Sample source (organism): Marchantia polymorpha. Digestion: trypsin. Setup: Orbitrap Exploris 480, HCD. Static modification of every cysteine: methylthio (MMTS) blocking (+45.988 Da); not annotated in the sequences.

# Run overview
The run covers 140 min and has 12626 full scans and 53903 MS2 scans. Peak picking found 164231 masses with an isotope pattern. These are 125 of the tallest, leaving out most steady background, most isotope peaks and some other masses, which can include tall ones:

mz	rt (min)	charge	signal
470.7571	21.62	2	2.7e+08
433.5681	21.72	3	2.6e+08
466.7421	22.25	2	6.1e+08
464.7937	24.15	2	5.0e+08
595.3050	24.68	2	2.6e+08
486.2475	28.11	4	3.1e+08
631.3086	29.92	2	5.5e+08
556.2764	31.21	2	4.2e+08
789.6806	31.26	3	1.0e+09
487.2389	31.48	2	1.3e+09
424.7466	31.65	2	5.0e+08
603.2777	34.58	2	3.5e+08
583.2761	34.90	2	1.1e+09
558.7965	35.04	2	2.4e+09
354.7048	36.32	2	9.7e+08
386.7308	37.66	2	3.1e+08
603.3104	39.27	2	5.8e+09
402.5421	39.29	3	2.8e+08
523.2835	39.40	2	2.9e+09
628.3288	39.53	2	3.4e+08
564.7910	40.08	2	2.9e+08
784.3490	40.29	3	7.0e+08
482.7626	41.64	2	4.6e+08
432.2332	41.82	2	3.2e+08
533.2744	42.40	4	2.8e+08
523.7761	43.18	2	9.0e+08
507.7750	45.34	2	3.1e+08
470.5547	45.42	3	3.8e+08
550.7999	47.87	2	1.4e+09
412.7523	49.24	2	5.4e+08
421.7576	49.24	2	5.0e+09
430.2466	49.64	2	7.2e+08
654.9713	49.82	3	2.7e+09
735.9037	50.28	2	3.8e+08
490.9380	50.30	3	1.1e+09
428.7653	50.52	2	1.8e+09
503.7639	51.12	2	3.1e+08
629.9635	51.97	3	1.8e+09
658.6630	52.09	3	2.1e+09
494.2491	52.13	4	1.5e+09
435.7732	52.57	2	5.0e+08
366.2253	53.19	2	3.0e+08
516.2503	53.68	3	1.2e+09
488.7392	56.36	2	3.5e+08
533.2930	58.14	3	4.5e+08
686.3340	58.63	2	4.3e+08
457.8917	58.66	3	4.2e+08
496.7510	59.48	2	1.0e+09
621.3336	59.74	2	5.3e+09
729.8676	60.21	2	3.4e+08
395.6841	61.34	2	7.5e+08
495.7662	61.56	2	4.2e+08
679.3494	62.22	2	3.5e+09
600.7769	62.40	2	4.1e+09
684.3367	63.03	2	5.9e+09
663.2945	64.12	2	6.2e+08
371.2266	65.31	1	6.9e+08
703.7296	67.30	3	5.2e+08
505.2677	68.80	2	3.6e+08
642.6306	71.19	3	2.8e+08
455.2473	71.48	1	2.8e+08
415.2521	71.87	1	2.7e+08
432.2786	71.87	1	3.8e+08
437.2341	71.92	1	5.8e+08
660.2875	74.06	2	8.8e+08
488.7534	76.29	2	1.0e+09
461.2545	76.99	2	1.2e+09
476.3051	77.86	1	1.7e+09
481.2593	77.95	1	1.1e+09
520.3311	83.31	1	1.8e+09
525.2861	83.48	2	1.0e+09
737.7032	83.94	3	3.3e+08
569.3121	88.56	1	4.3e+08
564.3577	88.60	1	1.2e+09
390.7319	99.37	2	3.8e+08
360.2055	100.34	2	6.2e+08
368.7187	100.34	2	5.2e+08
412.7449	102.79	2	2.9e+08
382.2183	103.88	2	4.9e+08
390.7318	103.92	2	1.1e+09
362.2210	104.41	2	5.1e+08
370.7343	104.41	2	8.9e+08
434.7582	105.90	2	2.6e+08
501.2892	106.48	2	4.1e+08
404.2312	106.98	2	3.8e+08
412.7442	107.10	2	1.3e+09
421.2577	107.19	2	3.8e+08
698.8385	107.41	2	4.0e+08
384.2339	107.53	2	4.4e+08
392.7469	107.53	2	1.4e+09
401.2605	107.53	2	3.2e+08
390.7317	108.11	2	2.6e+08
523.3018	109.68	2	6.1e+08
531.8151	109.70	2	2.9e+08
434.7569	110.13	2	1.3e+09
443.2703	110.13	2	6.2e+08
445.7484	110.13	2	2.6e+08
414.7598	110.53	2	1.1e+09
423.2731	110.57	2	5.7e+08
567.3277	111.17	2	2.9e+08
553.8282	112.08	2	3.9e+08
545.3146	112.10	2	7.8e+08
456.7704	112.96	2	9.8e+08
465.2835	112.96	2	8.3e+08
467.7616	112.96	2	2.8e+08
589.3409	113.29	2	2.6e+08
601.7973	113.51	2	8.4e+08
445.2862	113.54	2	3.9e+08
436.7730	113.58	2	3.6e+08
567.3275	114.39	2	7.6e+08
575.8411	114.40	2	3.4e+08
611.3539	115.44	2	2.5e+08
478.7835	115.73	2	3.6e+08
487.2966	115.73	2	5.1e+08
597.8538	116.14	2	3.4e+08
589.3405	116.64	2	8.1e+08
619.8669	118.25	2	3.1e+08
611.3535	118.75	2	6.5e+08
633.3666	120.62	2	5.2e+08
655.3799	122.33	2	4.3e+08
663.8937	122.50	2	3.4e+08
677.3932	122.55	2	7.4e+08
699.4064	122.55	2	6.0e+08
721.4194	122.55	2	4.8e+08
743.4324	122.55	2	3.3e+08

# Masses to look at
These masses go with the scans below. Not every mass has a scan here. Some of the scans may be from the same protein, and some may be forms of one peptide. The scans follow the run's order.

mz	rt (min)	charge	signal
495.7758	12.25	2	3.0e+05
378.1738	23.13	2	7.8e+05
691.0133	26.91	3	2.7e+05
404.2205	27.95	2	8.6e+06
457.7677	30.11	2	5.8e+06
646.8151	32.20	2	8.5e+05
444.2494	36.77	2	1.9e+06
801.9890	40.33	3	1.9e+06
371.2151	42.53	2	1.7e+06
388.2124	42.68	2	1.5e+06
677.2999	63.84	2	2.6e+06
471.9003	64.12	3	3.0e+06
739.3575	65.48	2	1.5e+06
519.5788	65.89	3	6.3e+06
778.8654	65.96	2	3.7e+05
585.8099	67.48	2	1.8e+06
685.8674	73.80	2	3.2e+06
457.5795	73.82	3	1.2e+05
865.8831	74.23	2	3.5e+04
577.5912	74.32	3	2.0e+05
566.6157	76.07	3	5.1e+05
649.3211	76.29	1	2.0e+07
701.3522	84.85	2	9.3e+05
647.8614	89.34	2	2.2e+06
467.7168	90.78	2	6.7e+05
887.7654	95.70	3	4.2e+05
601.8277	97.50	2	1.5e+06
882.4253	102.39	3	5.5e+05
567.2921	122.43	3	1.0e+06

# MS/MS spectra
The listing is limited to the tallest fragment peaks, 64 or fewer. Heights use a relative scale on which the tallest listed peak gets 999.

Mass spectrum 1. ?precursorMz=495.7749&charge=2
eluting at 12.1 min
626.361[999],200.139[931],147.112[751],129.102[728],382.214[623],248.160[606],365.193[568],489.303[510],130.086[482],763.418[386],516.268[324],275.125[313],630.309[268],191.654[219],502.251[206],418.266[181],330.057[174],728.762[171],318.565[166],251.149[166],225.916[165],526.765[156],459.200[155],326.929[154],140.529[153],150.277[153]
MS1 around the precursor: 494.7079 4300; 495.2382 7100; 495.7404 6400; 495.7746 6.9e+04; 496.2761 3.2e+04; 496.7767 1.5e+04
Assigned peaks:
ion	m/z
y1	147.112
y2	248.160
y4	418.266
y5	489.303
y6	626.361
y7	763.418
y7^2	382.214
b3	365.193
b4	502.251
b6	630.309
y1-H2O	129.102
y1-NH3	130.086
a2	200.139
internal LH	251.149
internal HH	275.125
Peptide call: NLHHAGITK
Confidence in the match: 0.99
Not ruled out: none
From: methylcrotonoyl-CoA carboxylase (Mp_7g14650, A0AAF6BZM1)

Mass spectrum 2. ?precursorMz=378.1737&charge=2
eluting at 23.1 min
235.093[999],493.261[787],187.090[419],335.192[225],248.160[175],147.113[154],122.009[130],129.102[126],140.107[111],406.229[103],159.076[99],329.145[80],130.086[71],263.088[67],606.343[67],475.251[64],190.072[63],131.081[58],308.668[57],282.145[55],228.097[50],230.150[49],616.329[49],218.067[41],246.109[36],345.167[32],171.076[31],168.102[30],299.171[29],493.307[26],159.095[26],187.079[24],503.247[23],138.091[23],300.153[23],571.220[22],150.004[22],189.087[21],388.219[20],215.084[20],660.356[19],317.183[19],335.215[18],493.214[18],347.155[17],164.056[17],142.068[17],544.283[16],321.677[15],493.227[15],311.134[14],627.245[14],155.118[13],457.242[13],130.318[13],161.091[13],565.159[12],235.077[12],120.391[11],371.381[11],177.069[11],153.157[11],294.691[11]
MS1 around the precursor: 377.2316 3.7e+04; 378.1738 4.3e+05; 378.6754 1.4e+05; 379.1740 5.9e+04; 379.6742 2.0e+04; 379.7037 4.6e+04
Assigned peaks:
ion	m/z
y1	147.113
y2	248.160
y3	335.192
y4	406.229
y5	493.261
y6	606.343
b2	263.088
y1-H2O	129.102
y1-NH3	130.086
y2-H2O	230.150
y3-H2O	317.183
y4-H2O	388.219
y5-H2O	475.251
a1	122.009
a2	235.093
internal SA-CO	131.081
internal SA	159.076
internal ST-CO	161.091
internal ST-H2O	171.076
internal ST	189.087
internal SAS-H2O	228.097
internal SAS	246.109
internal SAST	347.155
Peptide call: CLSASTK
Confidence in the match: 0.99
Not ruled out: none
From: methylcrotonoyl-CoA carboxylase (Mp_7g14650, A0AAF6BZM1)

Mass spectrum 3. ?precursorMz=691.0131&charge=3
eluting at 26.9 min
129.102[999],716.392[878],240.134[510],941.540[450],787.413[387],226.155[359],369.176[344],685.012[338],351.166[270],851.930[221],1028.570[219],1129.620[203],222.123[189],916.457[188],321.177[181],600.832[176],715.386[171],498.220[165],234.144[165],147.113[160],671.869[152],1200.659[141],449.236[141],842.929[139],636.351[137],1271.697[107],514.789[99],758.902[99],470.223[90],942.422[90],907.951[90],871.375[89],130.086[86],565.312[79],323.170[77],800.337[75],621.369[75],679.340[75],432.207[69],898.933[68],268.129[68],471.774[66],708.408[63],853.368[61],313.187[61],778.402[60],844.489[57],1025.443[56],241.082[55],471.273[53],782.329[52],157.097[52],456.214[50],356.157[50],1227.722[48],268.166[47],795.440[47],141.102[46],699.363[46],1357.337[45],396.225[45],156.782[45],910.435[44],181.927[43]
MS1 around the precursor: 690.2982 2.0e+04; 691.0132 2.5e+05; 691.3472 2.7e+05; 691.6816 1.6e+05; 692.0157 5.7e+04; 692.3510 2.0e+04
Assigned peaks:
ion	m/z
y1	147.113
y2	234.144
y3	321.177
y4	449.236
y7	716.392
y8	844.489
y9	941.540
y9^2	471.273
y10	1028.570
y10^2	514.789
y11	1129.620
y11^2	565.312
y12	1200.659
y12^2	600.832
y13	1271.697
y13^2	636.351
y14^2	671.869
y15^2	715.386
y16^2	758.902
y17^2	787.413
y18^2	851.930
y19^2	916.457
b2	240.134
b3	369.176
b4	498.220
b8	800.337
b9	871.375
b10	942.422
y1-H2O	129.102
y1-NH3	130.086
y4-NH3	432.207
y7-NH3	699.363
y17-H2O^2	778.402
y18-H2O^2	842.929
b2-H2O	222.123
b3-H2O	351.166
b8-H2O	782.329
b9-H2O	853.368
b11-H2O	1025.443
a4	470.223
prec-H2O^3	685.012
internal PK	226.155
internal PAV	268.166
internal SPK	313.187
internal PAVQ	396.225
internal PKPAVQ	621.369
Peptide call: (-17.03)-QKEEGSSAAATSPKPAVQSSK
Confidence in the match: 0.99
Not ruled out: none
From: CBM20 domain-containing protein (Mp_1g09300, A0AAF6AN82)

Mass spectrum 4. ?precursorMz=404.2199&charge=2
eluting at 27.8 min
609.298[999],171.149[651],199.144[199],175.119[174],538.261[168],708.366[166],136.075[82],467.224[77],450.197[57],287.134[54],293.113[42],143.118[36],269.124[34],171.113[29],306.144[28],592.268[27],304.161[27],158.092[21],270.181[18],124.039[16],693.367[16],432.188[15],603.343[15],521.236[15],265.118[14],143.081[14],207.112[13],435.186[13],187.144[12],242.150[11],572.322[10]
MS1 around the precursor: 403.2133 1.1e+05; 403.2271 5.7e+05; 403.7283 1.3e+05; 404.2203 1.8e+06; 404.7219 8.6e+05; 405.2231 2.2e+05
Assigned peaks:
ion	m/z
y1	175.119
y2	304.161
y3	467.224
y4	538.261
y5	609.298
y6	708.366
b2	199.144
b3	270.181
y1-NH3	158.092
y2-NH3	287.134
y3-NH3	450.197
y4-NH3	521.236
y5-NH3	592.268
a2	171.149
internal AA	143.081
internal VA-CO	143.118
internal VA	171.113
internal VAA	242.150
internal YE-CO	265.118
internal YE	293.113
internal AAY	306.144
internal AAYE	435.186
imm Y	136.075
Peptide call: VVAAYER
Confidence in the match: 0.99
Not ruled out: none
From: methylcrotonoyl-CoA carboxylase (Mp_7g14650, A0AAF6BZM1)

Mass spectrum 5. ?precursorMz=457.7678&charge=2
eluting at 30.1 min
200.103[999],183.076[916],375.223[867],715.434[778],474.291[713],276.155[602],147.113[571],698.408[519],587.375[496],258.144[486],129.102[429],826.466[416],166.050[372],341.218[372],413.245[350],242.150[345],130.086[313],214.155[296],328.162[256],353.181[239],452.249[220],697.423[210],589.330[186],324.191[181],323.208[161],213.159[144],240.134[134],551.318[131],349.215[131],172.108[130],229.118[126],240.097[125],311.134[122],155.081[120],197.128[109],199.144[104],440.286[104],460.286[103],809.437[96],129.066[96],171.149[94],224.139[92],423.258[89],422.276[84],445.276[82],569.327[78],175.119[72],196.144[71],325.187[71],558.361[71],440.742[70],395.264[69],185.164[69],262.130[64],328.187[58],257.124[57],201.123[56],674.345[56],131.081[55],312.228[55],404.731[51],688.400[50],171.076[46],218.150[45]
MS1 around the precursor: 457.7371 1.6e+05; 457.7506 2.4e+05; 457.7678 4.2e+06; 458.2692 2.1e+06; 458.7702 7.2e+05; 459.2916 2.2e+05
Assigned peaks:
ion	m/z
y1	147.113
y2	276.155
y3	375.223
y4	474.291
y5	587.375
y6	715.434
b2	200.103
b3	328.162
y1-H2O	129.102
y1-NH3	130.086
y2-H2O	258.144
y6-H2O	697.423
y6-NH3	698.408
y6-H2O^2	349.215
y7-NH3	826.466
y7-H2O^2	413.245
b2-NH3	183.076
b3-NH3	311.134
a2	172.108
internal VV-CO	171.149
internal IV-CO	185.164
internal VV	199.144
internal VE-CO	201.123
internal IV	213.159
internal QI-CO	214.155
internal VE	229.118
internal QI	242.150
internal QQ	257.124
internal IVV	312.228
internal VVE	328.187
internal QIV	341.218
internal QIVV	440.286
Peptide call: AQQIVVEK
Confidence in the match: 0.99
Not ruled out: none
From: ADF-H domain-containing protein (AXG93_2727s1120, A0A176VEX0)

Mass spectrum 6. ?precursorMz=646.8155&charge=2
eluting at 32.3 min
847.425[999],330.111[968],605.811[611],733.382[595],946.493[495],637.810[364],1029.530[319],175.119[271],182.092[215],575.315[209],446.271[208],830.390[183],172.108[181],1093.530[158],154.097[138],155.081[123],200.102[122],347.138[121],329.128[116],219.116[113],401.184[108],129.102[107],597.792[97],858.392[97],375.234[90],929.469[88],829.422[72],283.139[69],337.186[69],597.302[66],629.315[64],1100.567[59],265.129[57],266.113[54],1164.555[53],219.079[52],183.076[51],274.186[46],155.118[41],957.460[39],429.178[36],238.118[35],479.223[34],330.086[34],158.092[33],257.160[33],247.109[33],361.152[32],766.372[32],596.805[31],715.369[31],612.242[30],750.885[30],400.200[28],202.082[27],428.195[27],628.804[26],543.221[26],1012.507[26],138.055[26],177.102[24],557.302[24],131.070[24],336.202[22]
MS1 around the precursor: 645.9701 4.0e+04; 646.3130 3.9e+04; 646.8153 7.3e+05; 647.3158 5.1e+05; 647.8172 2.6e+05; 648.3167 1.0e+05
Assigned peaks:
ion	m/z
y1	175.119
y2	274.186
y3	375.234
y4	446.271
y5	575.315
y7	733.382
y8	847.425
y9	946.493
y10	1093.530
y11	1164.555
b2	200.102
b3	347.138
y1-NH3	158.092
y2-NH3	257.160
y5-H2O	557.302
y7-H2O	715.369
y8-H2O	829.422
y9-NH3	929.469
y10-CH4SO	1029.530
y11-CH4SO	1100.567
b2-H2O	182.092
b2-NH3	183.076
b3-CH4SO	283.139
b3-H2O	329.128
b3-NH3	330.111
b4-H2O	428.195
b4-NH3	429.178
b5-NH3	543.221
a2	172.108
prec-H2O^2	637.810
internal NS	202.082
internal AM(+15.99)	219.079
internal M(+15.99)V-CO	219.116
internal M(+15.99)V	247.109
internal M(+15.99)VN	361.152
Peptide call: QAM(+15.99)VNSAEATVR
Confidence in the match: 0.99
Not ruled out: none
From: methylcrotonoyl-CoA carboxylase (Mp_7g14650, A0AAF6BZM1)

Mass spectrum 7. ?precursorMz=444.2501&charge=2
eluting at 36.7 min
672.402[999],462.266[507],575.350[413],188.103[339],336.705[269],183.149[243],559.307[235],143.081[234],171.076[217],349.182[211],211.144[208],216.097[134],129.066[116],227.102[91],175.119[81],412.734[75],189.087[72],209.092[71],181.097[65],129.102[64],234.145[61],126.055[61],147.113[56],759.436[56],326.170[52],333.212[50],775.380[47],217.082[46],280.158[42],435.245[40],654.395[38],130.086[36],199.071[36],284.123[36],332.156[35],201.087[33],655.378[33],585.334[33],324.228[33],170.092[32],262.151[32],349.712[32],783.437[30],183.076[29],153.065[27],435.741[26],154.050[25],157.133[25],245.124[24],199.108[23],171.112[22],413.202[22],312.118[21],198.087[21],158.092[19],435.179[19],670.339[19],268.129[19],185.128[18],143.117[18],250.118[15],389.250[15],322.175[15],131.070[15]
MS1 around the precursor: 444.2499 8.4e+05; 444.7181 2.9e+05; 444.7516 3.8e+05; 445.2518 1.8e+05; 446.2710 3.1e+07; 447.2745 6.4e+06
Assigned peaks:
ion	m/z
y1	175.119
y2	262.151
y3	349.182
y4	462.266
y5	575.350
y6	672.402
y6^2	336.705
b2	216.097
y1-NH3	158.092
y2-NH3	245.124
y3-NH3	332.156
y6-H2O	654.395
y6-NH3	655.378
b2-H2O	198.087
b2-NH3	199.071
a2	188.103
prec-H2O^2	435.245
prec-NH3^2	435.741
internal TP-CO	171.112
internal TP-H2O	181.097
internal PL-CO	183.149
internal TP	199.108
internal PL	211.144
internal PLI	324.228
Peptide call: NTPLISSR
Confidence in the match: 0.99
Not ruled out: none
From: alanine--glyoxylate transaminase (Mp_1g21010, A0AAF6ASH8)

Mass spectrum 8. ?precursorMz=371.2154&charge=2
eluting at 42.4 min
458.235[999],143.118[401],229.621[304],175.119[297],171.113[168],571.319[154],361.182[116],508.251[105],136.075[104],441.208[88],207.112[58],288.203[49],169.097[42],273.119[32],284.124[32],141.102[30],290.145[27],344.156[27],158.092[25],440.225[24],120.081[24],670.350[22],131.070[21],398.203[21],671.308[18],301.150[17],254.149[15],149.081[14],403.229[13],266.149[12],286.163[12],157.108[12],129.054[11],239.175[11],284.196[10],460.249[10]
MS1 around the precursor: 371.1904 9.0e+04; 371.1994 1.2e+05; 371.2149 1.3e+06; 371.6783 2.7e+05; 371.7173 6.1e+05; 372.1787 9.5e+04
Assigned peaks:
ion	m/z
y1	175.119
y2	290.145
y3	361.182
y4	458.235
y4^2	229.621
y5	571.319
y5^2	286.163
b2	171.113
b3	284.196
y1-H2O	157.108
y1-NH3	158.092
y2-NH3	273.119
y3-NH3	344.156
y4-H2O	440.225
y4-NH3	441.208
a2	143.118
internal PA-CO	141.102
internal PA	169.097
internal PAD	284.124
Peptide call: GIIPADR
Confidence in the match: 0.85
Not ruled out: none
From: methylcrotonoyl-CoA carboxylase (Mp_7g14650, A0AAF6BZM1)

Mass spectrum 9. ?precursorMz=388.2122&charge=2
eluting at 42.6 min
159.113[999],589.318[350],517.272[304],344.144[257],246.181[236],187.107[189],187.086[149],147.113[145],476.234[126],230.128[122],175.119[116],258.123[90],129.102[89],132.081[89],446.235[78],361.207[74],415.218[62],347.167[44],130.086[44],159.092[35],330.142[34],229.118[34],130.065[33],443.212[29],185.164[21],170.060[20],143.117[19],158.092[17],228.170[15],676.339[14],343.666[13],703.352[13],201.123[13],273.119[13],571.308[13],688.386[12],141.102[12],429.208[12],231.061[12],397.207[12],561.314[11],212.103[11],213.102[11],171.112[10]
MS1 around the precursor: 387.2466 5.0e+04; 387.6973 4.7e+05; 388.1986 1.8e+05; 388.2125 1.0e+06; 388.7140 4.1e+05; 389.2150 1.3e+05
Assigned peaks:
ion	m/z
y1	147.113
y2	246.181
y3	361.207
y4	476.234
y5	589.318
y6	688.386
b2	187.107
b4	415.218
y1-H2O	129.102
y1-NH3	130.086
y2-H2O	228.170
y5-H2O	571.308
b4-H2O	397.207
a2	159.113
internal ID-CO	201.123
internal ID	229.118
internal DD	231.061
internal IDD	344.144
internal VIDD	443.212
Peptide call: SVIDDVK
Confidence in the match: 0.99
Not ruled out: none
From: alanine--glyoxylate transaminase (Mp_1g21010, A0AAF6ASH8)

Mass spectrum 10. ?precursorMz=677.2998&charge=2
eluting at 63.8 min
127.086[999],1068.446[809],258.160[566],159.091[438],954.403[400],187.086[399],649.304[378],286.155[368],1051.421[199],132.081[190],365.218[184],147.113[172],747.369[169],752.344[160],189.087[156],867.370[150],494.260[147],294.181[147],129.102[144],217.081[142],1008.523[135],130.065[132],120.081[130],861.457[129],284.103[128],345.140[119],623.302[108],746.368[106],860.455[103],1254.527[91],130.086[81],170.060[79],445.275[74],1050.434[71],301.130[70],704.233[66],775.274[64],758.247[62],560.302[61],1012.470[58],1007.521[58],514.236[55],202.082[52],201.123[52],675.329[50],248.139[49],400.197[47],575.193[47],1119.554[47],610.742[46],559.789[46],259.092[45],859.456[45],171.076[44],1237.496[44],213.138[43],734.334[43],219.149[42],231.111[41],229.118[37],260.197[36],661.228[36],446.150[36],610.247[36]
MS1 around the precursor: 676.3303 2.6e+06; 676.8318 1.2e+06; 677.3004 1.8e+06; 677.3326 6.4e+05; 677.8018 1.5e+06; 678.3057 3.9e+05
Assigned peaks:
ion	m/z
y1	147.113
y2	294.181
y3	365.218
y4	494.260
y5	623.302
y6	752.344
y7	867.370
y8	954.403
y9	1068.446
y10	1254.527
b2	286.155
b3	400.197
y1-H2O	129.102
y1-NH3	130.086
y6-H2O	734.334
y9-H2O	1050.434
y9-NH3	1051.421
y10-NH3	1237.496
a2	258.160
internal NS	202.082
internal EE	259.092
internal WN	301.130
internal NSDE	446.150
imm F	120.081
imm W	159.091
Peptide call: VWNSDEEEAFK
Confidence in the match: 0.99
Not ruled out: none
From: methylcrotonoyl-CoA carboxylase (Mp_7g14650, A0AAF6BZM1)

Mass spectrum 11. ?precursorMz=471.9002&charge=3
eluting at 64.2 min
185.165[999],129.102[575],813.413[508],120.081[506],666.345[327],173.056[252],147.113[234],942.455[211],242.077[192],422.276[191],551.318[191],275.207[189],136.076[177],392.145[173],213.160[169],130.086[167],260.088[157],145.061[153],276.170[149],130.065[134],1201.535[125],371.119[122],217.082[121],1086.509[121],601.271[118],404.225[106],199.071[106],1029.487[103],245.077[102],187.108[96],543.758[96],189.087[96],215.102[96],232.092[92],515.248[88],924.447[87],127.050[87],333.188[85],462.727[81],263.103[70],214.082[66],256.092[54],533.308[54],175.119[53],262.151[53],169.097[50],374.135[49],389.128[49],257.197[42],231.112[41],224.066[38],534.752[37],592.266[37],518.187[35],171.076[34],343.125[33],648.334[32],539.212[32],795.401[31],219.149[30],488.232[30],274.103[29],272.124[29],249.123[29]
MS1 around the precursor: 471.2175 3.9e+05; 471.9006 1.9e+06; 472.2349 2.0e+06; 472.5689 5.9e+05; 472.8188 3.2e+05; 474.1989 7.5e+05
Assigned peaks:
ion	m/z
y1	147.113
y2	275.207
y3	422.276
y4	551.318
y5	666.345
y6	813.413
y7	942.455
y8	1029.487
y8^2	515.248
y9	1086.509
y9^2	543.758
y10	1201.535
b2	213.160
y1-H2O	129.102
y1-NH3	130.086
y2-H2O	257.197
y4-H2O	533.308
y5-H2O	648.334
y6-H2O	795.401
y7-H2O	924.447
y7-H2O^2	462.727
y9-H2O^2	534.752
y10-H2O^2	592.266
a2	185.165
internal GS-H2O	127.050
internal GS	145.061
internal DG	173.056
internal VD-CO	187.108
internal SE-CO	189.087
internal SE-H2O	199.071
internal VD	215.102
internal SE	217.082
internal DGS-H2O	242.077
internal DE	245.077
internal GSE-H2O	256.092
internal DGS	260.088
internal FD	263.103
internal VDG	272.124
internal GSE	274.103
internal FK	276.170
internal EFD-H2O	374.135
internal DGSE	389.128
internal EFD	392.145
internal FDEF	539.212
imm F	120.081
Peptide call: LVDGSEFDEFKK
Confidence in the match: 0.99
Not ruled out: none
From: methylcrotonoyl-CoA carboxylase (Mp_7g14650, A0AAF6BZM1)

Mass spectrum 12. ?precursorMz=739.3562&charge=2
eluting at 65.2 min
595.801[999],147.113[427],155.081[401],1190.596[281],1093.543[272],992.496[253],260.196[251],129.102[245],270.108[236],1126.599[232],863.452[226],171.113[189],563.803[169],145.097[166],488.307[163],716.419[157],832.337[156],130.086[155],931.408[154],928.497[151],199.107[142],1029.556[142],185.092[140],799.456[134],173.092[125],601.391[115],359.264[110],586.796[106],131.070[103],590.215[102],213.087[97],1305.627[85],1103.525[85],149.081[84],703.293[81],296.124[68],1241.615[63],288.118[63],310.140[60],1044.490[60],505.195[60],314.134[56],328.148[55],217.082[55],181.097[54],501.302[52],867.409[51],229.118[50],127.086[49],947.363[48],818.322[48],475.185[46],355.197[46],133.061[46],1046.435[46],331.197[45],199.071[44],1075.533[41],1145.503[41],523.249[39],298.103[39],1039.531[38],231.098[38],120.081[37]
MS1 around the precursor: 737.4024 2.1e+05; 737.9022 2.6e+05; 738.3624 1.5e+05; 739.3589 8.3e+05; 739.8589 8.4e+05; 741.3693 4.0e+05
Assigned peaks:
ion	m/z
y1	147.113
y2	260.196
y3	359.264
y4	488.307
y5	601.391
y6	716.419
y7	863.452
y8	992.496
y9	1093.543
y10	1190.596
y10^2	595.801
y11	1305.627
b2	173.092
b3	288.118
y1-H2O	129.102
y1-NH3	130.086
y7-CH4SO	799.456
y8-CH4SO	928.497
y9-H2O	1075.533
y10-CH4SO	1126.599
y10-CH4SO^2	563.803
y10-H2O^2	586.796
b2-H2O	155.081
b3-H2O	270.108
a2	145.097
internal PT-CO	171.113
internal PT-H2O	181.097
internal DP-CO	185.092
internal TD-H2O	199.071
internal PT	199.107
internal DP	213.087
internal TD	217.082
internal DI	229.118
internal TE	231.098
internal TDP-H2O	296.124
internal PTE-H2O	310.140
internal TDP	314.134
internal PTE	328.148
internal PTEM(+15.99)	475.185
internal EM(+15.99)DI	505.195
internal PTEM(+15.99)D	590.215
internal PTEM(+15.99)DI	703.293
Peptide call: ATDPTEM(+15.99)DIEVIK
Confidence in the match: 0.99
Not ruled out: none
From: ADF-H domain-containing protein (AXG93_2727s1120, A0A176VEX0)

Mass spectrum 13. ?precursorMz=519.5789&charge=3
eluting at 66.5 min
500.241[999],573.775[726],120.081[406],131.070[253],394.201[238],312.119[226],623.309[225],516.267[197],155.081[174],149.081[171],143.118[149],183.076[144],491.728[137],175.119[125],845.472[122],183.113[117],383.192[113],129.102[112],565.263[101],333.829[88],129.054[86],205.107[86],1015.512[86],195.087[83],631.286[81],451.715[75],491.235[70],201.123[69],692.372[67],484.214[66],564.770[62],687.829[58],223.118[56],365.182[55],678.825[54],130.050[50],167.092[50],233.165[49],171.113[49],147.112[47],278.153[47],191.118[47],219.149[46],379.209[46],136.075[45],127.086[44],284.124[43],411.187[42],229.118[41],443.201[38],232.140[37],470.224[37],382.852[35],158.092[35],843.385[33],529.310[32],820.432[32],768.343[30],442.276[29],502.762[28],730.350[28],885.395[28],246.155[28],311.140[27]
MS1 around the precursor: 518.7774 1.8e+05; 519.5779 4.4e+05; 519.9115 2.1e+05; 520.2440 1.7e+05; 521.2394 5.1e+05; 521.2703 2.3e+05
Assigned peaks:
ion	m/z
y1	175.119
y2	232.140
y3	379.209
y4	516.267
y6^2	394.201
y7^2	451.715
y8^2	500.241
y9^2	573.775
y10^2	623.309
y11^2	687.829
b2	183.076
b3	312.119
b4	411.187
y1-NH3	158.092
y7-NH3	885.395
y7-NH3^2	443.201
y8-H2O^2	491.235
y8-NH3^2	491.728
y9-H2O^2	564.770
y9-NH3^2	565.263
y11-H2O^2	678.825
a2	155.081
a3	284.124
a4	383.192
internal EV-CO	201.123
internal EV	229.118
internal PDRD	484.214
internal PDRDHF	768.343
imm F	120.081
Peptide call: (-17.03)-QAEVFPDRDHFGR
Confidence in the match: 0.99
Not ruled out: none
From: methylcrotonoyl-CoA carboxylase (Mp_7g14650, A0AAF6BZM1)

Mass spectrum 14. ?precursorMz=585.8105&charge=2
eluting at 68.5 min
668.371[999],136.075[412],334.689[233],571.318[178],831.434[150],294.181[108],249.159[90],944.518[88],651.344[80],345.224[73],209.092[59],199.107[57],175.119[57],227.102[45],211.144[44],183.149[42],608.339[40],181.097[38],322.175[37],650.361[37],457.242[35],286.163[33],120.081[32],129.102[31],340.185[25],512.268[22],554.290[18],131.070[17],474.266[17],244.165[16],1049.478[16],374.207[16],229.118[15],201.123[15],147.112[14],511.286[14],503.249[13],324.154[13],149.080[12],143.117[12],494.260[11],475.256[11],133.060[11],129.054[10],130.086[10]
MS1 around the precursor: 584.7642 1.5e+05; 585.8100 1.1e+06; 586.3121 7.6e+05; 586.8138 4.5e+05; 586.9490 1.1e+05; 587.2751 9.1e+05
Assigned peaks:
ion	m/z
y1	175.119
y3	345.224
y4	474.266
y5	571.318
y5^2	286.163
y6	668.371
y6^2	334.689
y7	831.434
y8	944.518
b2	227.102
b3	340.185
b4	503.249
y4-NH3	457.242
y5-NH3	554.290
y6-H2O	650.361
y6-NH3	651.344
b2-H2O	209.092
b3-H2O	322.175
a2	199.107
a4	475.256
internal PL-CO	183.149
internal PL	211.144
internal PPE	324.154
internal PLY	374.207
internal PPEGL	494.260
imm Y	136.075
Peptide call: EPLYPPEGLR
Confidence in the match: 0.99
Not ruled out: none
From: methylcrotonoyl-CoA carboxylase (Mp_7g14650, A0AAF6BZM1)

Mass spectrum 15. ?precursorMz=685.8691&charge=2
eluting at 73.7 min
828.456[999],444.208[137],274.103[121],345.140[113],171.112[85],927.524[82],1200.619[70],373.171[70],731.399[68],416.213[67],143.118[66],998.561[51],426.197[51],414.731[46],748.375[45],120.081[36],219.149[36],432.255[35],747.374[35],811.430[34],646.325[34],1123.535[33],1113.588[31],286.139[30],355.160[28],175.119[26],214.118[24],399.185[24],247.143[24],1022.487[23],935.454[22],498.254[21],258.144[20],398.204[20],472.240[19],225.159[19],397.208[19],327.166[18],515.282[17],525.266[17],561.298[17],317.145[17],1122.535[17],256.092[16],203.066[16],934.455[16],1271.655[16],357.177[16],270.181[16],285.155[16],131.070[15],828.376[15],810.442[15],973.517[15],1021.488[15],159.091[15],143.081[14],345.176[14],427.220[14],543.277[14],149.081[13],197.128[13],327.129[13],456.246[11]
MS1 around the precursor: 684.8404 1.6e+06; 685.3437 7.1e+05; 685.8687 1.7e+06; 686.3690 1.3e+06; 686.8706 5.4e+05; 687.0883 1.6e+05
Assigned peaks:
ion	m/z
y1	175.119
y4	432.255
y5	561.298
y7	731.399
y8	828.456
y8^2	414.731
y9	927.524
y10	998.561
y11	1113.588
y12	1200.619
y13	1271.655
b2	171.112
b3	258.144
b4	373.171
b5	444.208
b6	543.277
y8-NH3	811.430
b4-H2O	355.160
b5-H2O	426.197
b6-H2O	525.266
a2	143.118
a4	345.176
a5	416.213
a6	515.282
internal VP	197.128
internal SD	203.066
internal ASD-H2O	256.092
internal ASD	274.103
internal DAV	286.139
internal ASDA	345.140
internal PGLE	397.208
Peptide call: VASDAVPGLELGSR
Confidence in the match: 0.99
Not ruled out: none
From: Uncharacterized protein (Mp_1g12710, A0AAF6APG7)

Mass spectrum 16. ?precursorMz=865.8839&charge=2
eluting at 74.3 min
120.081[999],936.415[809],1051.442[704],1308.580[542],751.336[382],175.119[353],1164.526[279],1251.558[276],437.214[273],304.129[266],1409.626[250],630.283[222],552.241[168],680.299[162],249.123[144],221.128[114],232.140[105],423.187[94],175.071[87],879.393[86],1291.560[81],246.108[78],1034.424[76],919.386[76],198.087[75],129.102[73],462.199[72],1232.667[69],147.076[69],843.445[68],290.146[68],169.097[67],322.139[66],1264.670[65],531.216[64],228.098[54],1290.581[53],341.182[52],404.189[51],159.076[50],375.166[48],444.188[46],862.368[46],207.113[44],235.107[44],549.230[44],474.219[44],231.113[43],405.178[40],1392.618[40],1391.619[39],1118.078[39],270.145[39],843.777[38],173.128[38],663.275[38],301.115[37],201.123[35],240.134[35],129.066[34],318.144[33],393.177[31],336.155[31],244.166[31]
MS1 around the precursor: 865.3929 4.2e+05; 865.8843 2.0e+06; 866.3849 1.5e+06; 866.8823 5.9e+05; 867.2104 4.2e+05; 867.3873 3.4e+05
Assigned peaks:
ion	m/z
y1	175.119
y2	290.146
y3	437.214
y4	552.241
y5	680.299
y6	751.336
y7	879.393
y8	936.415
y9	1051.442
y10	1164.526
y11	1251.558
y12	1308.580
y13	1409.626
b2	175.071
b3	322.139
b4	423.187
y5-NH3	663.275
y7-NH3	862.368
y8-NH3	919.386
y12-H2O	1290.581
y12-NH3	1291.560
y13-H2O	1391.619
b3-H2O	304.129
b4-H2O	405.178
b5-H2O	462.199
b6-H2O	549.230
a2	147.076
internal TG	159.076
internal SL-CO	173.128
internal SL	201.123
internal SF-CO	207.113
internal FT-CO	221.128
internal TGS-H2O	228.098
internal FT-H2O	231.113
internal SF	235.107
internal TGS	246.108
internal FT	249.123
internal DGQ	301.115
internal SFT-H2O	318.144
internal SFT	336.155
internal SFTG	393.177
imm F	120.081
y13-H2O 13C	1392.618
Peptide call: SSFTGSLDGQAQDFDR
Confidence in the match: 0.99
Not ruled out: none
From: Uncharacterized protein (Mp_1g12710, A0AAF6APG7)

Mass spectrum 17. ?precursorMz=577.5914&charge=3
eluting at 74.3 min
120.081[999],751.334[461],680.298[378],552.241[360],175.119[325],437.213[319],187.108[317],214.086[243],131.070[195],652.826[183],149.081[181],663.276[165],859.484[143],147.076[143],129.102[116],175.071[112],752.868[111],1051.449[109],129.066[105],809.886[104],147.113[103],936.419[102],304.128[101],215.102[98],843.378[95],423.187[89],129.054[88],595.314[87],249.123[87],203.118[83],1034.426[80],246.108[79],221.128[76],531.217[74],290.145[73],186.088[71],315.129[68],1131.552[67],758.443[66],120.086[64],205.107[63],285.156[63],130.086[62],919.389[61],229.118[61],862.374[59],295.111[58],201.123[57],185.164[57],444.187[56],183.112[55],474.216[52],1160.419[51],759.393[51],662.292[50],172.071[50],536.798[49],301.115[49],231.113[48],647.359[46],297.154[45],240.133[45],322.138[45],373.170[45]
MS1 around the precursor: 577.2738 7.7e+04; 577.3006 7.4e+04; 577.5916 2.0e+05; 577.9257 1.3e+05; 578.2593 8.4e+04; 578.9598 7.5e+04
The same neutral mass as scan 16, at another charge and at about the same time. The peaks in common include scan 16's b4, y1, y2, y3, y4, y5, y6 and y8.
Assigned peaks:
ion	m/z
y1	175.119
y2	290.145
y3	437.213
y4	552.241
y5	680.298
y6	751.334
y8	936.419
b2	175.071
b3	322.138
b4	423.187
y5-H2O	662.292
y5-NH3	663.276
y7-NH3	862.374
y8-NH3	919.389
b3-H2O	304.128
a2	147.076
internal SL-H2O	183.112
internal GQ	186.088
internal SL	201.123
internal FT-CO	221.128
internal LD	229.118
internal FT-H2O	231.113
internal TGS	246.108
internal FT	249.123
internal DGQ	301.115
internal AQD	315.129
internal GSLD	373.170
imm F	120.081
Peptide call: SSFTGSLDGQAQDFDR
Confidence in the match: 0.99
Not ruled out: none
From: Uncharacterized protein (Mp_1g12710, A0AAF6APG7)

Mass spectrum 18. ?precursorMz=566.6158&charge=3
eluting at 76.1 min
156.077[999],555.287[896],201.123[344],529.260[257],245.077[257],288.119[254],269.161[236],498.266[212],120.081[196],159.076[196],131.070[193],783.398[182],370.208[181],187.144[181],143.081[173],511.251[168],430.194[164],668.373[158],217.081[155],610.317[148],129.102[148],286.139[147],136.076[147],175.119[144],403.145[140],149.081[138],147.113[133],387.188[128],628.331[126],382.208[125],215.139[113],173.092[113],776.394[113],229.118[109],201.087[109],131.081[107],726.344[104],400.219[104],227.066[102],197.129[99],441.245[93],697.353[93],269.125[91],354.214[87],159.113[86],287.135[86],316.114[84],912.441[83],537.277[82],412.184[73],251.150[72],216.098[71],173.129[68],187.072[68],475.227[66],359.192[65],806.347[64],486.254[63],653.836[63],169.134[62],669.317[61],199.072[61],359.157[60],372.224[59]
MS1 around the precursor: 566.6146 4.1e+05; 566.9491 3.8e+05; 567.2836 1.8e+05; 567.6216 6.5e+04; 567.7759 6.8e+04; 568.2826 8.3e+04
Assigned peaks:
ion	m/z
y1	156.077
y2	269.161
y3	370.208
y4	441.245
y5	498.266
y6	555.287
y7	668.373
y8	783.398
y9	912.441
b2	143.081
b5	430.194
b6	529.260
b7	628.331
y2-H2O	251.150
y6-H2O	537.277
b5-H2O	412.184
b6-H2O	511.251
b7-H2O	610.317
b8-H2O	697.353
internal TG-CO	131.081
internal TG	159.076
internal AT	173.092
internal GE	187.072
internal TL-CO	187.144
internal TL-H2O	197.129
internal AE	201.087
internal EV-CO	201.123
internal TL	215.139
internal ED-CO	217.081
internal ED-H2O	227.066
internal EV	229.118
internal ED	245.077
internal GEV	286.139
internal GGAT	287.135
internal TGE	288.119
internal AED	316.114
internal ATGE	359.157
internal TGEV	387.188
internal SAED	403.145
Peptide call: AATGEVVSAEDLGGATLH
Confidence in the match: 0.99
Not ruled out: none
From: methylcrotonoyl-CoA carboxylase (Mp_7g14650, A0AAF6BZM1)

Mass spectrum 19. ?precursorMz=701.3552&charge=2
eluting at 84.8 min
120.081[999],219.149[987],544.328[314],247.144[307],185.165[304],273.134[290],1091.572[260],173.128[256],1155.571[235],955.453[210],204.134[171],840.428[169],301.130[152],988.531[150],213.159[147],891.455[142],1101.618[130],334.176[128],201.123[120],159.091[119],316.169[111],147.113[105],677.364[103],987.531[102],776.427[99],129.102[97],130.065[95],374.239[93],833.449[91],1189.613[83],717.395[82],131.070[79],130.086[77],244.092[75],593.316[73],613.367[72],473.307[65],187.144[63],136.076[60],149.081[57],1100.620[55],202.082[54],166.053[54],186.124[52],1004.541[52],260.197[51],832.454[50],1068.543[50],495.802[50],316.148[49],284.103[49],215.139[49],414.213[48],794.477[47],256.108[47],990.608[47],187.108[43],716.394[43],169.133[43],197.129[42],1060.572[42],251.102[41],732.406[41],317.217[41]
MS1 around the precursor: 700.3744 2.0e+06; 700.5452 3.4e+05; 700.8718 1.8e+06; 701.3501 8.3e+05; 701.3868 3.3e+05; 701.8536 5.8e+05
Assigned peaks:
ion	m/z
y1	147.113
y2	260.197
y4	473.307
y6	677.364
y7	840.428
y8	955.453
y9	1068.543
y10	1155.571
b2	247.144
b3	334.176
y1-H2O	129.102
y1-NH3	130.086
y6-CH4SO	613.367
y7-CH4SO	776.427
y8-CH4SO	891.455
y9-CH4SO	1004.541
y10-CH4SO	1091.572
b3-H2O	316.169
a2	219.149
internal SL-CO	173.128
internal VL-CO	185.165
internal VS	187.108
internal SL	201.123
internal VL	213.159
internal SLD	316.148
imm F	120.081
imm Y	136.076
Peptide call: FVSLDYGM(+15.99)NVLK
Confidence in the match: 0.99
Not ruled out: none
From: methylcrotonoyl-CoA carboxylase (Mp_7g14650, A0AAF6BZM1)

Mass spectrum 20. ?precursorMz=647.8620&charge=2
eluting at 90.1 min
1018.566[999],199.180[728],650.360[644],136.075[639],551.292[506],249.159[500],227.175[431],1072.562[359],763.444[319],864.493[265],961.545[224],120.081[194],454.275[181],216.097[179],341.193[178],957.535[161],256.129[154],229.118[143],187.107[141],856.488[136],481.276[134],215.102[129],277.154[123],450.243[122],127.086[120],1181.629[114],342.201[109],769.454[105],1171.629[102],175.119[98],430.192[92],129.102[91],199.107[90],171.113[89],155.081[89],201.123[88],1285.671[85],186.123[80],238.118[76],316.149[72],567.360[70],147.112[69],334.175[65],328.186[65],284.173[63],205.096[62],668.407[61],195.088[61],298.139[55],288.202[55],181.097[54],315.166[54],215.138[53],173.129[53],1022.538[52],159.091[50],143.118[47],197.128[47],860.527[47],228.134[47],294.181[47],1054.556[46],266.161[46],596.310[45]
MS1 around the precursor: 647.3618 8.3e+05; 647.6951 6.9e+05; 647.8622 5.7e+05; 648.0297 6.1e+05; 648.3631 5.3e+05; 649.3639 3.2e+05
Assigned peaks:
ion	m/z
y1	175.119
y4	450.243
y5	551.292
y6	650.360
y7	763.444
y8	864.493
y9	961.545
y9^2	481.276
y10	1018.566
y11	1181.629
b2	277.154
b3	334.175
a2	249.159
internal GP-CO	127.086
internal GP	155.081
internal PT-CO	171.113
internal VT-CO	173.129
internal PT-H2O	181.097
internal TL-H2O	197.128
internal PT	199.107
internal VT	201.123
internal GF	205.096
internal TL	215.138
internal GPT-H2O	238.118
internal GPT	256.129
imm F	120.081
imm Y	136.075
Peptide call: LYGPTLVTGFAR
Confidence in the match: 0.99
Not ruled out: none
From: methylcrotonoyl-CoA carboxylase (Mp_7g14650, A0AAF6BZM1)
Likely co-fragmented peptide: ILIDVTNVDTSTTILGHK (3+, m/z 647.36): y1 147.112, b2 227.175, y2 284.173, y3 341.193, y4 454.275, y5 567.360, y6 668.407, y7 769.454, y8 856.488, y9 957.535, y10 1072.562, y11 1171.629, y12 1285.671

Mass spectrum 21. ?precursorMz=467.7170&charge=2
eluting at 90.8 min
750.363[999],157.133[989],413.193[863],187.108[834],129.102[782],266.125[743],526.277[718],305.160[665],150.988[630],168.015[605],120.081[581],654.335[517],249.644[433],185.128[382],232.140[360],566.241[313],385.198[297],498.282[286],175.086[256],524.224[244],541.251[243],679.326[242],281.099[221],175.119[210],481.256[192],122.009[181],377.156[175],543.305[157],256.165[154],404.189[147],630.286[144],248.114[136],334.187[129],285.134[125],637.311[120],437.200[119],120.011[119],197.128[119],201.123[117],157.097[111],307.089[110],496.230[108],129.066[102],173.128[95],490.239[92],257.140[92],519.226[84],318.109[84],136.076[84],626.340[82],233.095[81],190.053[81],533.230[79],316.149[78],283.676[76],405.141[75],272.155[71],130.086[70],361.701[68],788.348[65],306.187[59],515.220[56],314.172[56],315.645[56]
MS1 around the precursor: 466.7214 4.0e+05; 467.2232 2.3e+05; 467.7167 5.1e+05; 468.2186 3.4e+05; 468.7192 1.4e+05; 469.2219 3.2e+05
Assigned peaks:
ion	m/z
y1	168.015
y2	281.099
b2	129.066
b3	266.125
b4	413.193
b5	526.277
b6	654.335
b3-H2O	248.114
b6-NH3	637.311
a4	385.198
a5	498.282
a6	626.340
imm F	120.081
Peptide call: GAHFIQLC
Confidence in the match: 0.99
Not ruled out: none
From: methylcrotonoyl-CoA carboxylase (Mp_7g14650, A0AAF6BZM1)

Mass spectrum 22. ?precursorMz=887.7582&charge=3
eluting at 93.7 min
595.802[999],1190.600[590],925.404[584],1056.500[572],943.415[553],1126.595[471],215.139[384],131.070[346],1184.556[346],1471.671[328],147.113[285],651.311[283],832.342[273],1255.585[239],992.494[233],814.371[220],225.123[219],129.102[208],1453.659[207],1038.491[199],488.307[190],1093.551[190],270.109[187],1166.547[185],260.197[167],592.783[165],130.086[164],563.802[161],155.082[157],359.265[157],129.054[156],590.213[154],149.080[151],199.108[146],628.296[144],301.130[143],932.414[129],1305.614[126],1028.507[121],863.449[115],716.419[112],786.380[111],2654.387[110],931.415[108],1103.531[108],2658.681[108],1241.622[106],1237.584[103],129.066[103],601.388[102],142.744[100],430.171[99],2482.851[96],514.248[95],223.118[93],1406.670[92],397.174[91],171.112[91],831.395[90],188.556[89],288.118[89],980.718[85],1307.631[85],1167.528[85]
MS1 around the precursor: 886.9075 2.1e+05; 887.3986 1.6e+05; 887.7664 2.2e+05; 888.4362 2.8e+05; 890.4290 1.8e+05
Against scan 12, this peptide measures about 1183.55 Da heavier. The peaks in common include scan 12's y5, y6, y7, y8, y9, y10, y10^2 and y11. Moved by the same mass: scan 12's b3 to 1471.671 (b13 here).
Assigned peaks:
ion	m/z
y1	147.113
y2	260.197
y3	359.265
y4	488.307
y5	601.388
y6	716.419
y7	863.449
y8	992.494
y9	1093.551
y10	1190.600
y10^2	595.802
y11	1305.614
y12	1406.670
b5	514.248
b6	651.311
b7	814.371
b8	943.415
b9	1056.500
b10	1184.556
b10^2	592.783
b11	1255.585
b11^2	628.296
b13	1471.671
y1-H2O	129.102
y1-NH3	130.086
y10-CH4SO	1126.595
y10-CH4SO^2	563.802
y11-CH4SO	1241.622
b2-H2O	225.123
b4-H2O	397.174
b8-H2O	925.404
b9-H2O	1038.491
b10-H2O	1166.547
b10-NH3	1167.528
b11-H2O	1237.584
b13-H2O	1453.659
a2	215.139
a7	786.380
a9	1028.507
internal PT-CO	171.112
internal PT	199.108
internal ATD-H2O	270.109
internal ATD	288.118
internal HY	301.130
internal HYE	430.171
internal PTEM(+15.99)D	590.213
Peptide call: ELDGVHYELQATDPTEM(+15.99)DIEVIK
Confidence in the match: 0.99
Not ruled out: none
From: ADF-H domain-containing protein (AXG93_2727s1120, A0A176VEX0)

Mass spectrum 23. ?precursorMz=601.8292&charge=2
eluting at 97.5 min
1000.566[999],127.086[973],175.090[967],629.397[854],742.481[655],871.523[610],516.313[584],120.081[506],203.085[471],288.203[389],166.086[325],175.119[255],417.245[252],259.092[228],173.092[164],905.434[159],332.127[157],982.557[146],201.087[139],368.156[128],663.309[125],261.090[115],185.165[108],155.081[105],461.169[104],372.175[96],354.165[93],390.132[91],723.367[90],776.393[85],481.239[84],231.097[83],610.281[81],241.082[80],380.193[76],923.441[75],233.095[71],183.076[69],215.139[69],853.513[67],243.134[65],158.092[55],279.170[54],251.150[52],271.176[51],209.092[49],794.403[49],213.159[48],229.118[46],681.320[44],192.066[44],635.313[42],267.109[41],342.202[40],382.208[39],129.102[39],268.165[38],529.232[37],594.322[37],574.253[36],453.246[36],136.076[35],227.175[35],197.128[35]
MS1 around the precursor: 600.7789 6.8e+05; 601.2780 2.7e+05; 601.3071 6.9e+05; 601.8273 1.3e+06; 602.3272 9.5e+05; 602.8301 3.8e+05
Assigned peaks:
ion	m/z
y1	175.119
y2	288.203
y3	417.245
y4	516.313
y5	629.397
y6	742.481
y7	871.523
y8	1000.566
b2	203.085
b3	332.127
b4	461.169
b5	574.253
y1-NH3	158.092
y2-NH3	271.176
y7-H2O	853.513
y8-H2O	982.557
a2	175.090
internal LV-CO	185.165
internal LV	213.159
internal EL-CO	215.139
internal LL	227.175
internal VE	229.118
internal EE-CO	231.097
internal ME-CO	233.095
internal EE-H2O	241.082
internal EL	243.134
internal EE	259.092
internal ME	261.090
internal LVE	342.202
internal EEL-H2O	354.165
internal EEL	372.175
internal MEE	390.132
Peptide call: AMEELLVELR
Confidence in the match: 0.90
Not ruled out: none
From: methylcrotonoyl-CoA carboxylase (Mp_7g14650, A0AAF6BZM1)

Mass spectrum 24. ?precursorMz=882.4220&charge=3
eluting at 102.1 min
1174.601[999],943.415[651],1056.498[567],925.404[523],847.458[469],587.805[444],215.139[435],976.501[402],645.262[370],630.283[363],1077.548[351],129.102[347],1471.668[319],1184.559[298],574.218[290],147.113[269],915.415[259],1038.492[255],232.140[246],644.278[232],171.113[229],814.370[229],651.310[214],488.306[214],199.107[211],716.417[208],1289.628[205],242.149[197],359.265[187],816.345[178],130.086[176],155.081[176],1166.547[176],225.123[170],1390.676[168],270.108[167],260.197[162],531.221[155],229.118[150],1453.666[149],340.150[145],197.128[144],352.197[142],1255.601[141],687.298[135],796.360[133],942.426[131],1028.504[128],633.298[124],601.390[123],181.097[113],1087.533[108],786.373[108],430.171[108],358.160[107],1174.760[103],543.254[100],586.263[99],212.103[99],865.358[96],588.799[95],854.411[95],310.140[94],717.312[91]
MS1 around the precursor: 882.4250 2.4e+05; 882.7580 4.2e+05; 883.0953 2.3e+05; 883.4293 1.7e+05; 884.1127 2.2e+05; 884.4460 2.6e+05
Compared with scan 22, the neutral mass is about 16.01 Da lighter. Recurring here: scan 22's b11, b13, y1, y2, y3, y4, y5 and y6. Shifted by that mass, divided by the ion's charge: scan 22's y7 to 847.458, y8 to 976.501, y9 to 1077.548, y10 to 1174.601, y10^2 to 587.805.
Assigned peaks:
ion	m/z
y1	147.113
y2	260.197
y3	359.265
y4	488.306
y5	601.390
y6	716.417
y7	847.458
y8	976.501
y9	1077.548
y10	1174.601
y10^2	587.805
y11	1289.628
y12	1390.676
b3	358.160
b6	651.310
b7	814.370
b8	943.415
b9	1056.498
b10	1184.559
b11	1255.601
b13	1471.668
y1-H2O	129.102
y1-NH3	130.086
b2-H2O	225.123
b3-H2O	340.150
b6-H2O	633.298
b7-H2O	796.360
b8-H2O	925.404
b9-H2O	1038.492
b10-H2O	1166.547
b13-H2O	1453.666
a2	215.139
a7	786.373
a8	915.415
a9	1028.504
internal PT-CO	171.113
internal PT-H2O	181.097
internal PT	199.107
internal LD	229.118
internal LQ	242.149
internal HYE	430.171
internal HYEL	543.254
internal PTEMD	574.218
internal PTEMDI	687.298
Peptide call: ELDGVHYELQATDPTEMDIEVIK
Confidence in the match: 0.99
Not ruled out: none
From: ADF-H domain-containing protein (AXG93_2727s1120, A0A176VEX0)

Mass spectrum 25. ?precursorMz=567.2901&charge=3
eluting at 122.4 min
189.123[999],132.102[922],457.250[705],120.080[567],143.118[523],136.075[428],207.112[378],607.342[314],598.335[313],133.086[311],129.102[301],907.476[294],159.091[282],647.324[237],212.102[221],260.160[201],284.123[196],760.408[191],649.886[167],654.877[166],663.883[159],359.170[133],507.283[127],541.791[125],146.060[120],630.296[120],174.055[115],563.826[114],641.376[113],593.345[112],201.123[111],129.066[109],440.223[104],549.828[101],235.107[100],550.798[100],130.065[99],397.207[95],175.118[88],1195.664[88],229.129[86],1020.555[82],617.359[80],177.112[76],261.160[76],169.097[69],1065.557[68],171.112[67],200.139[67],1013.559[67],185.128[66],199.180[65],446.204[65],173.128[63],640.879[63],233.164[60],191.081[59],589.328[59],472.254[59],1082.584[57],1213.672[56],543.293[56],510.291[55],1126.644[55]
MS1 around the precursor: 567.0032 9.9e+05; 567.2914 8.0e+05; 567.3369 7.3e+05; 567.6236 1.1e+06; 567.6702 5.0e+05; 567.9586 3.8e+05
Assigned peaks:
ion	m/z
y1	175.118
y4	457.250
y4^2	229.129
y5	647.324
y6	760.408
y7	907.476
y8	1020.555
b2	235.107
y4-NH3	440.223
y5-NH3	630.296
a2	207.112
internal PNF	359.170
internal SPNF	446.204
internal PNFL	472.254
imm F	120.080
imm Y	136.075
imm W	159.091
Peptide call: AYSPNFLFLW(+3.99)PNAR
Confidence in the match: 0.90
Not ruled out: none
From: methylcrotonoyl-CoA carboxylase (Mp_7g14650, A0AAF6BZM1)

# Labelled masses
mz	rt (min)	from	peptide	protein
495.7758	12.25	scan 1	NLHHAGITK	methylcrotonoyl-CoA carboxylase (A0AAF6BZM1)
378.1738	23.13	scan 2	CLSASTK	methylcrotonoyl-CoA carboxylase (A0AAF6BZM1)
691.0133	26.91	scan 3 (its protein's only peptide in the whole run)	(-17.03)-QKEEGSSAAATSPKPAVQSSK	CBM20 domain-containing protein (A0AAF6AN82) (rests on one peptide)
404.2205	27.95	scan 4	VVAAYER	methylcrotonoyl-CoA carboxylase (A0AAF6BZM1)
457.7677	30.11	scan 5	AQQIVVEK	ADF-H domain-containing protein (A0A176VEX0)
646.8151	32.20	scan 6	QAM(+15.99)VNSAEATVR	methylcrotonoyl-CoA carboxylase (A0AAF6BZM1)
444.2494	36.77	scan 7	NTPLISSR	alanine--glyoxylate transaminase (A0AAF6ASH8)
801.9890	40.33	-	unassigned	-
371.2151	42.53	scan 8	GIIPADR	methylcrotonoyl-CoA carboxylase (A0AAF6BZM1)
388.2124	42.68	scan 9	SVIDDVK	alanine--glyoxylate transaminase (A0AAF6ASH8)
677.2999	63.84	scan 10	VWNSDEEEAFK	methylcrotonoyl-CoA carboxylase (A0AAF6BZM1)
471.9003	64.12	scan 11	LVDGSEFDEFKK	methylcrotonoyl-CoA carboxylase (A0AAF6BZM1)
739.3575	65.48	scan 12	ATDPTEM(+15.99)DIEVIK	ADF-H domain-containing protein (A0A176VEX0)
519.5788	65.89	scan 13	(-17.03)-QAEVFPDRDHFGR	methylcrotonoyl-CoA carboxylase (A0AAF6BZM1)
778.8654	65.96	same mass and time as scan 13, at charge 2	(-17.03)-QAEVFPDRDHFGR	methylcrotonoyl-CoA carboxylase (A0AAF6BZM1)
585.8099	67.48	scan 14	EPLYPPEGLR	methylcrotonoyl-CoA carboxylase (A0AAF6BZM1)
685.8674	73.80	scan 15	VASDAVPGLELGSR	Uncharacterized protein (A0AAF6APG7)
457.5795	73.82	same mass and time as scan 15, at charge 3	VASDAVPGLELGSR	Uncharacterized protein (A0AAF6APG7)
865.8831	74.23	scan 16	SSFTGSLDGQAQDFDR	Uncharacterized protein (A0AAF6APG7)
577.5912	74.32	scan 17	SSFTGSLDGQAQDFDR	Uncharacterized protein (A0AAF6APG7)
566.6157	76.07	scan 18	AATGEVVSAEDLGGATLH	methylcrotonoyl-CoA carboxylase (A0AAF6BZM1)
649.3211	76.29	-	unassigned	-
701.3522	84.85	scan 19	FVSLDYGM(+15.99)NVLK	methylcrotonoyl-CoA carboxylase (A0AAF6BZM1)
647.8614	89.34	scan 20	LYGPTLVTGFAR	methylcrotonoyl-CoA carboxylase (A0AAF6BZM1)
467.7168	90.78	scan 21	GAHFIQLC	methylcrotonoyl-CoA carboxylase (A0AAF6BZM1)
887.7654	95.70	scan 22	ELDGVHYELQATDPTEM(+15.99)DIEVIK	ADF-H domain-containing protein (A0A176VEX0)
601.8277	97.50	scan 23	AMEELLVELR	methylcrotonoyl-CoA carboxylase (A0AAF6BZM1)
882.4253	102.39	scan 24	ELDGVHYELQATDPTEMDIEVIK	ADF-H domain-containing protein (A0A176VEX0)
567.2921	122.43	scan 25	AYSPNFLFLW(+3.99)PNAR	methylcrotonoyl-CoA carboxylase (A0AAF6BZM1)

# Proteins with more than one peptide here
- Scans 1, 2, 4, 6, 8, 10, 11, 13, 14, 18, 19, 20, 21, 23 and 25: 15 peptides of methylcrotonoyl-CoA carboxylase (Mp_7g14650, A0AAF6BZM1). These scans cover residues 145-156, 172-181, 304-316, 372-389, 416-453, 466-489, 512-519, 584-597, 624-634, 637-643 and 672-678 of its 691 residues.
- Scans 5, 12, 22 and 24: 3 peptides of ADF-H domain-containing protein (AXG93_2727s1120, A0A176VEX0). These scans cover residues 86-93 and 170-192 of its 196 residues.
- Scans 7 and 9: 2 peptides of alanine--glyoxylate transaminase (Mp_1g21010, A0AAF6ASH8). These scans cover residues 47-53 and 394-401 of its 402 residues.
- Scans 15, 16 and 17: 2 peptides of Uncharacterized protein (Mp_1g12710, A0AAF6APG7). These scans cover residues 84-113 of its 439 residues.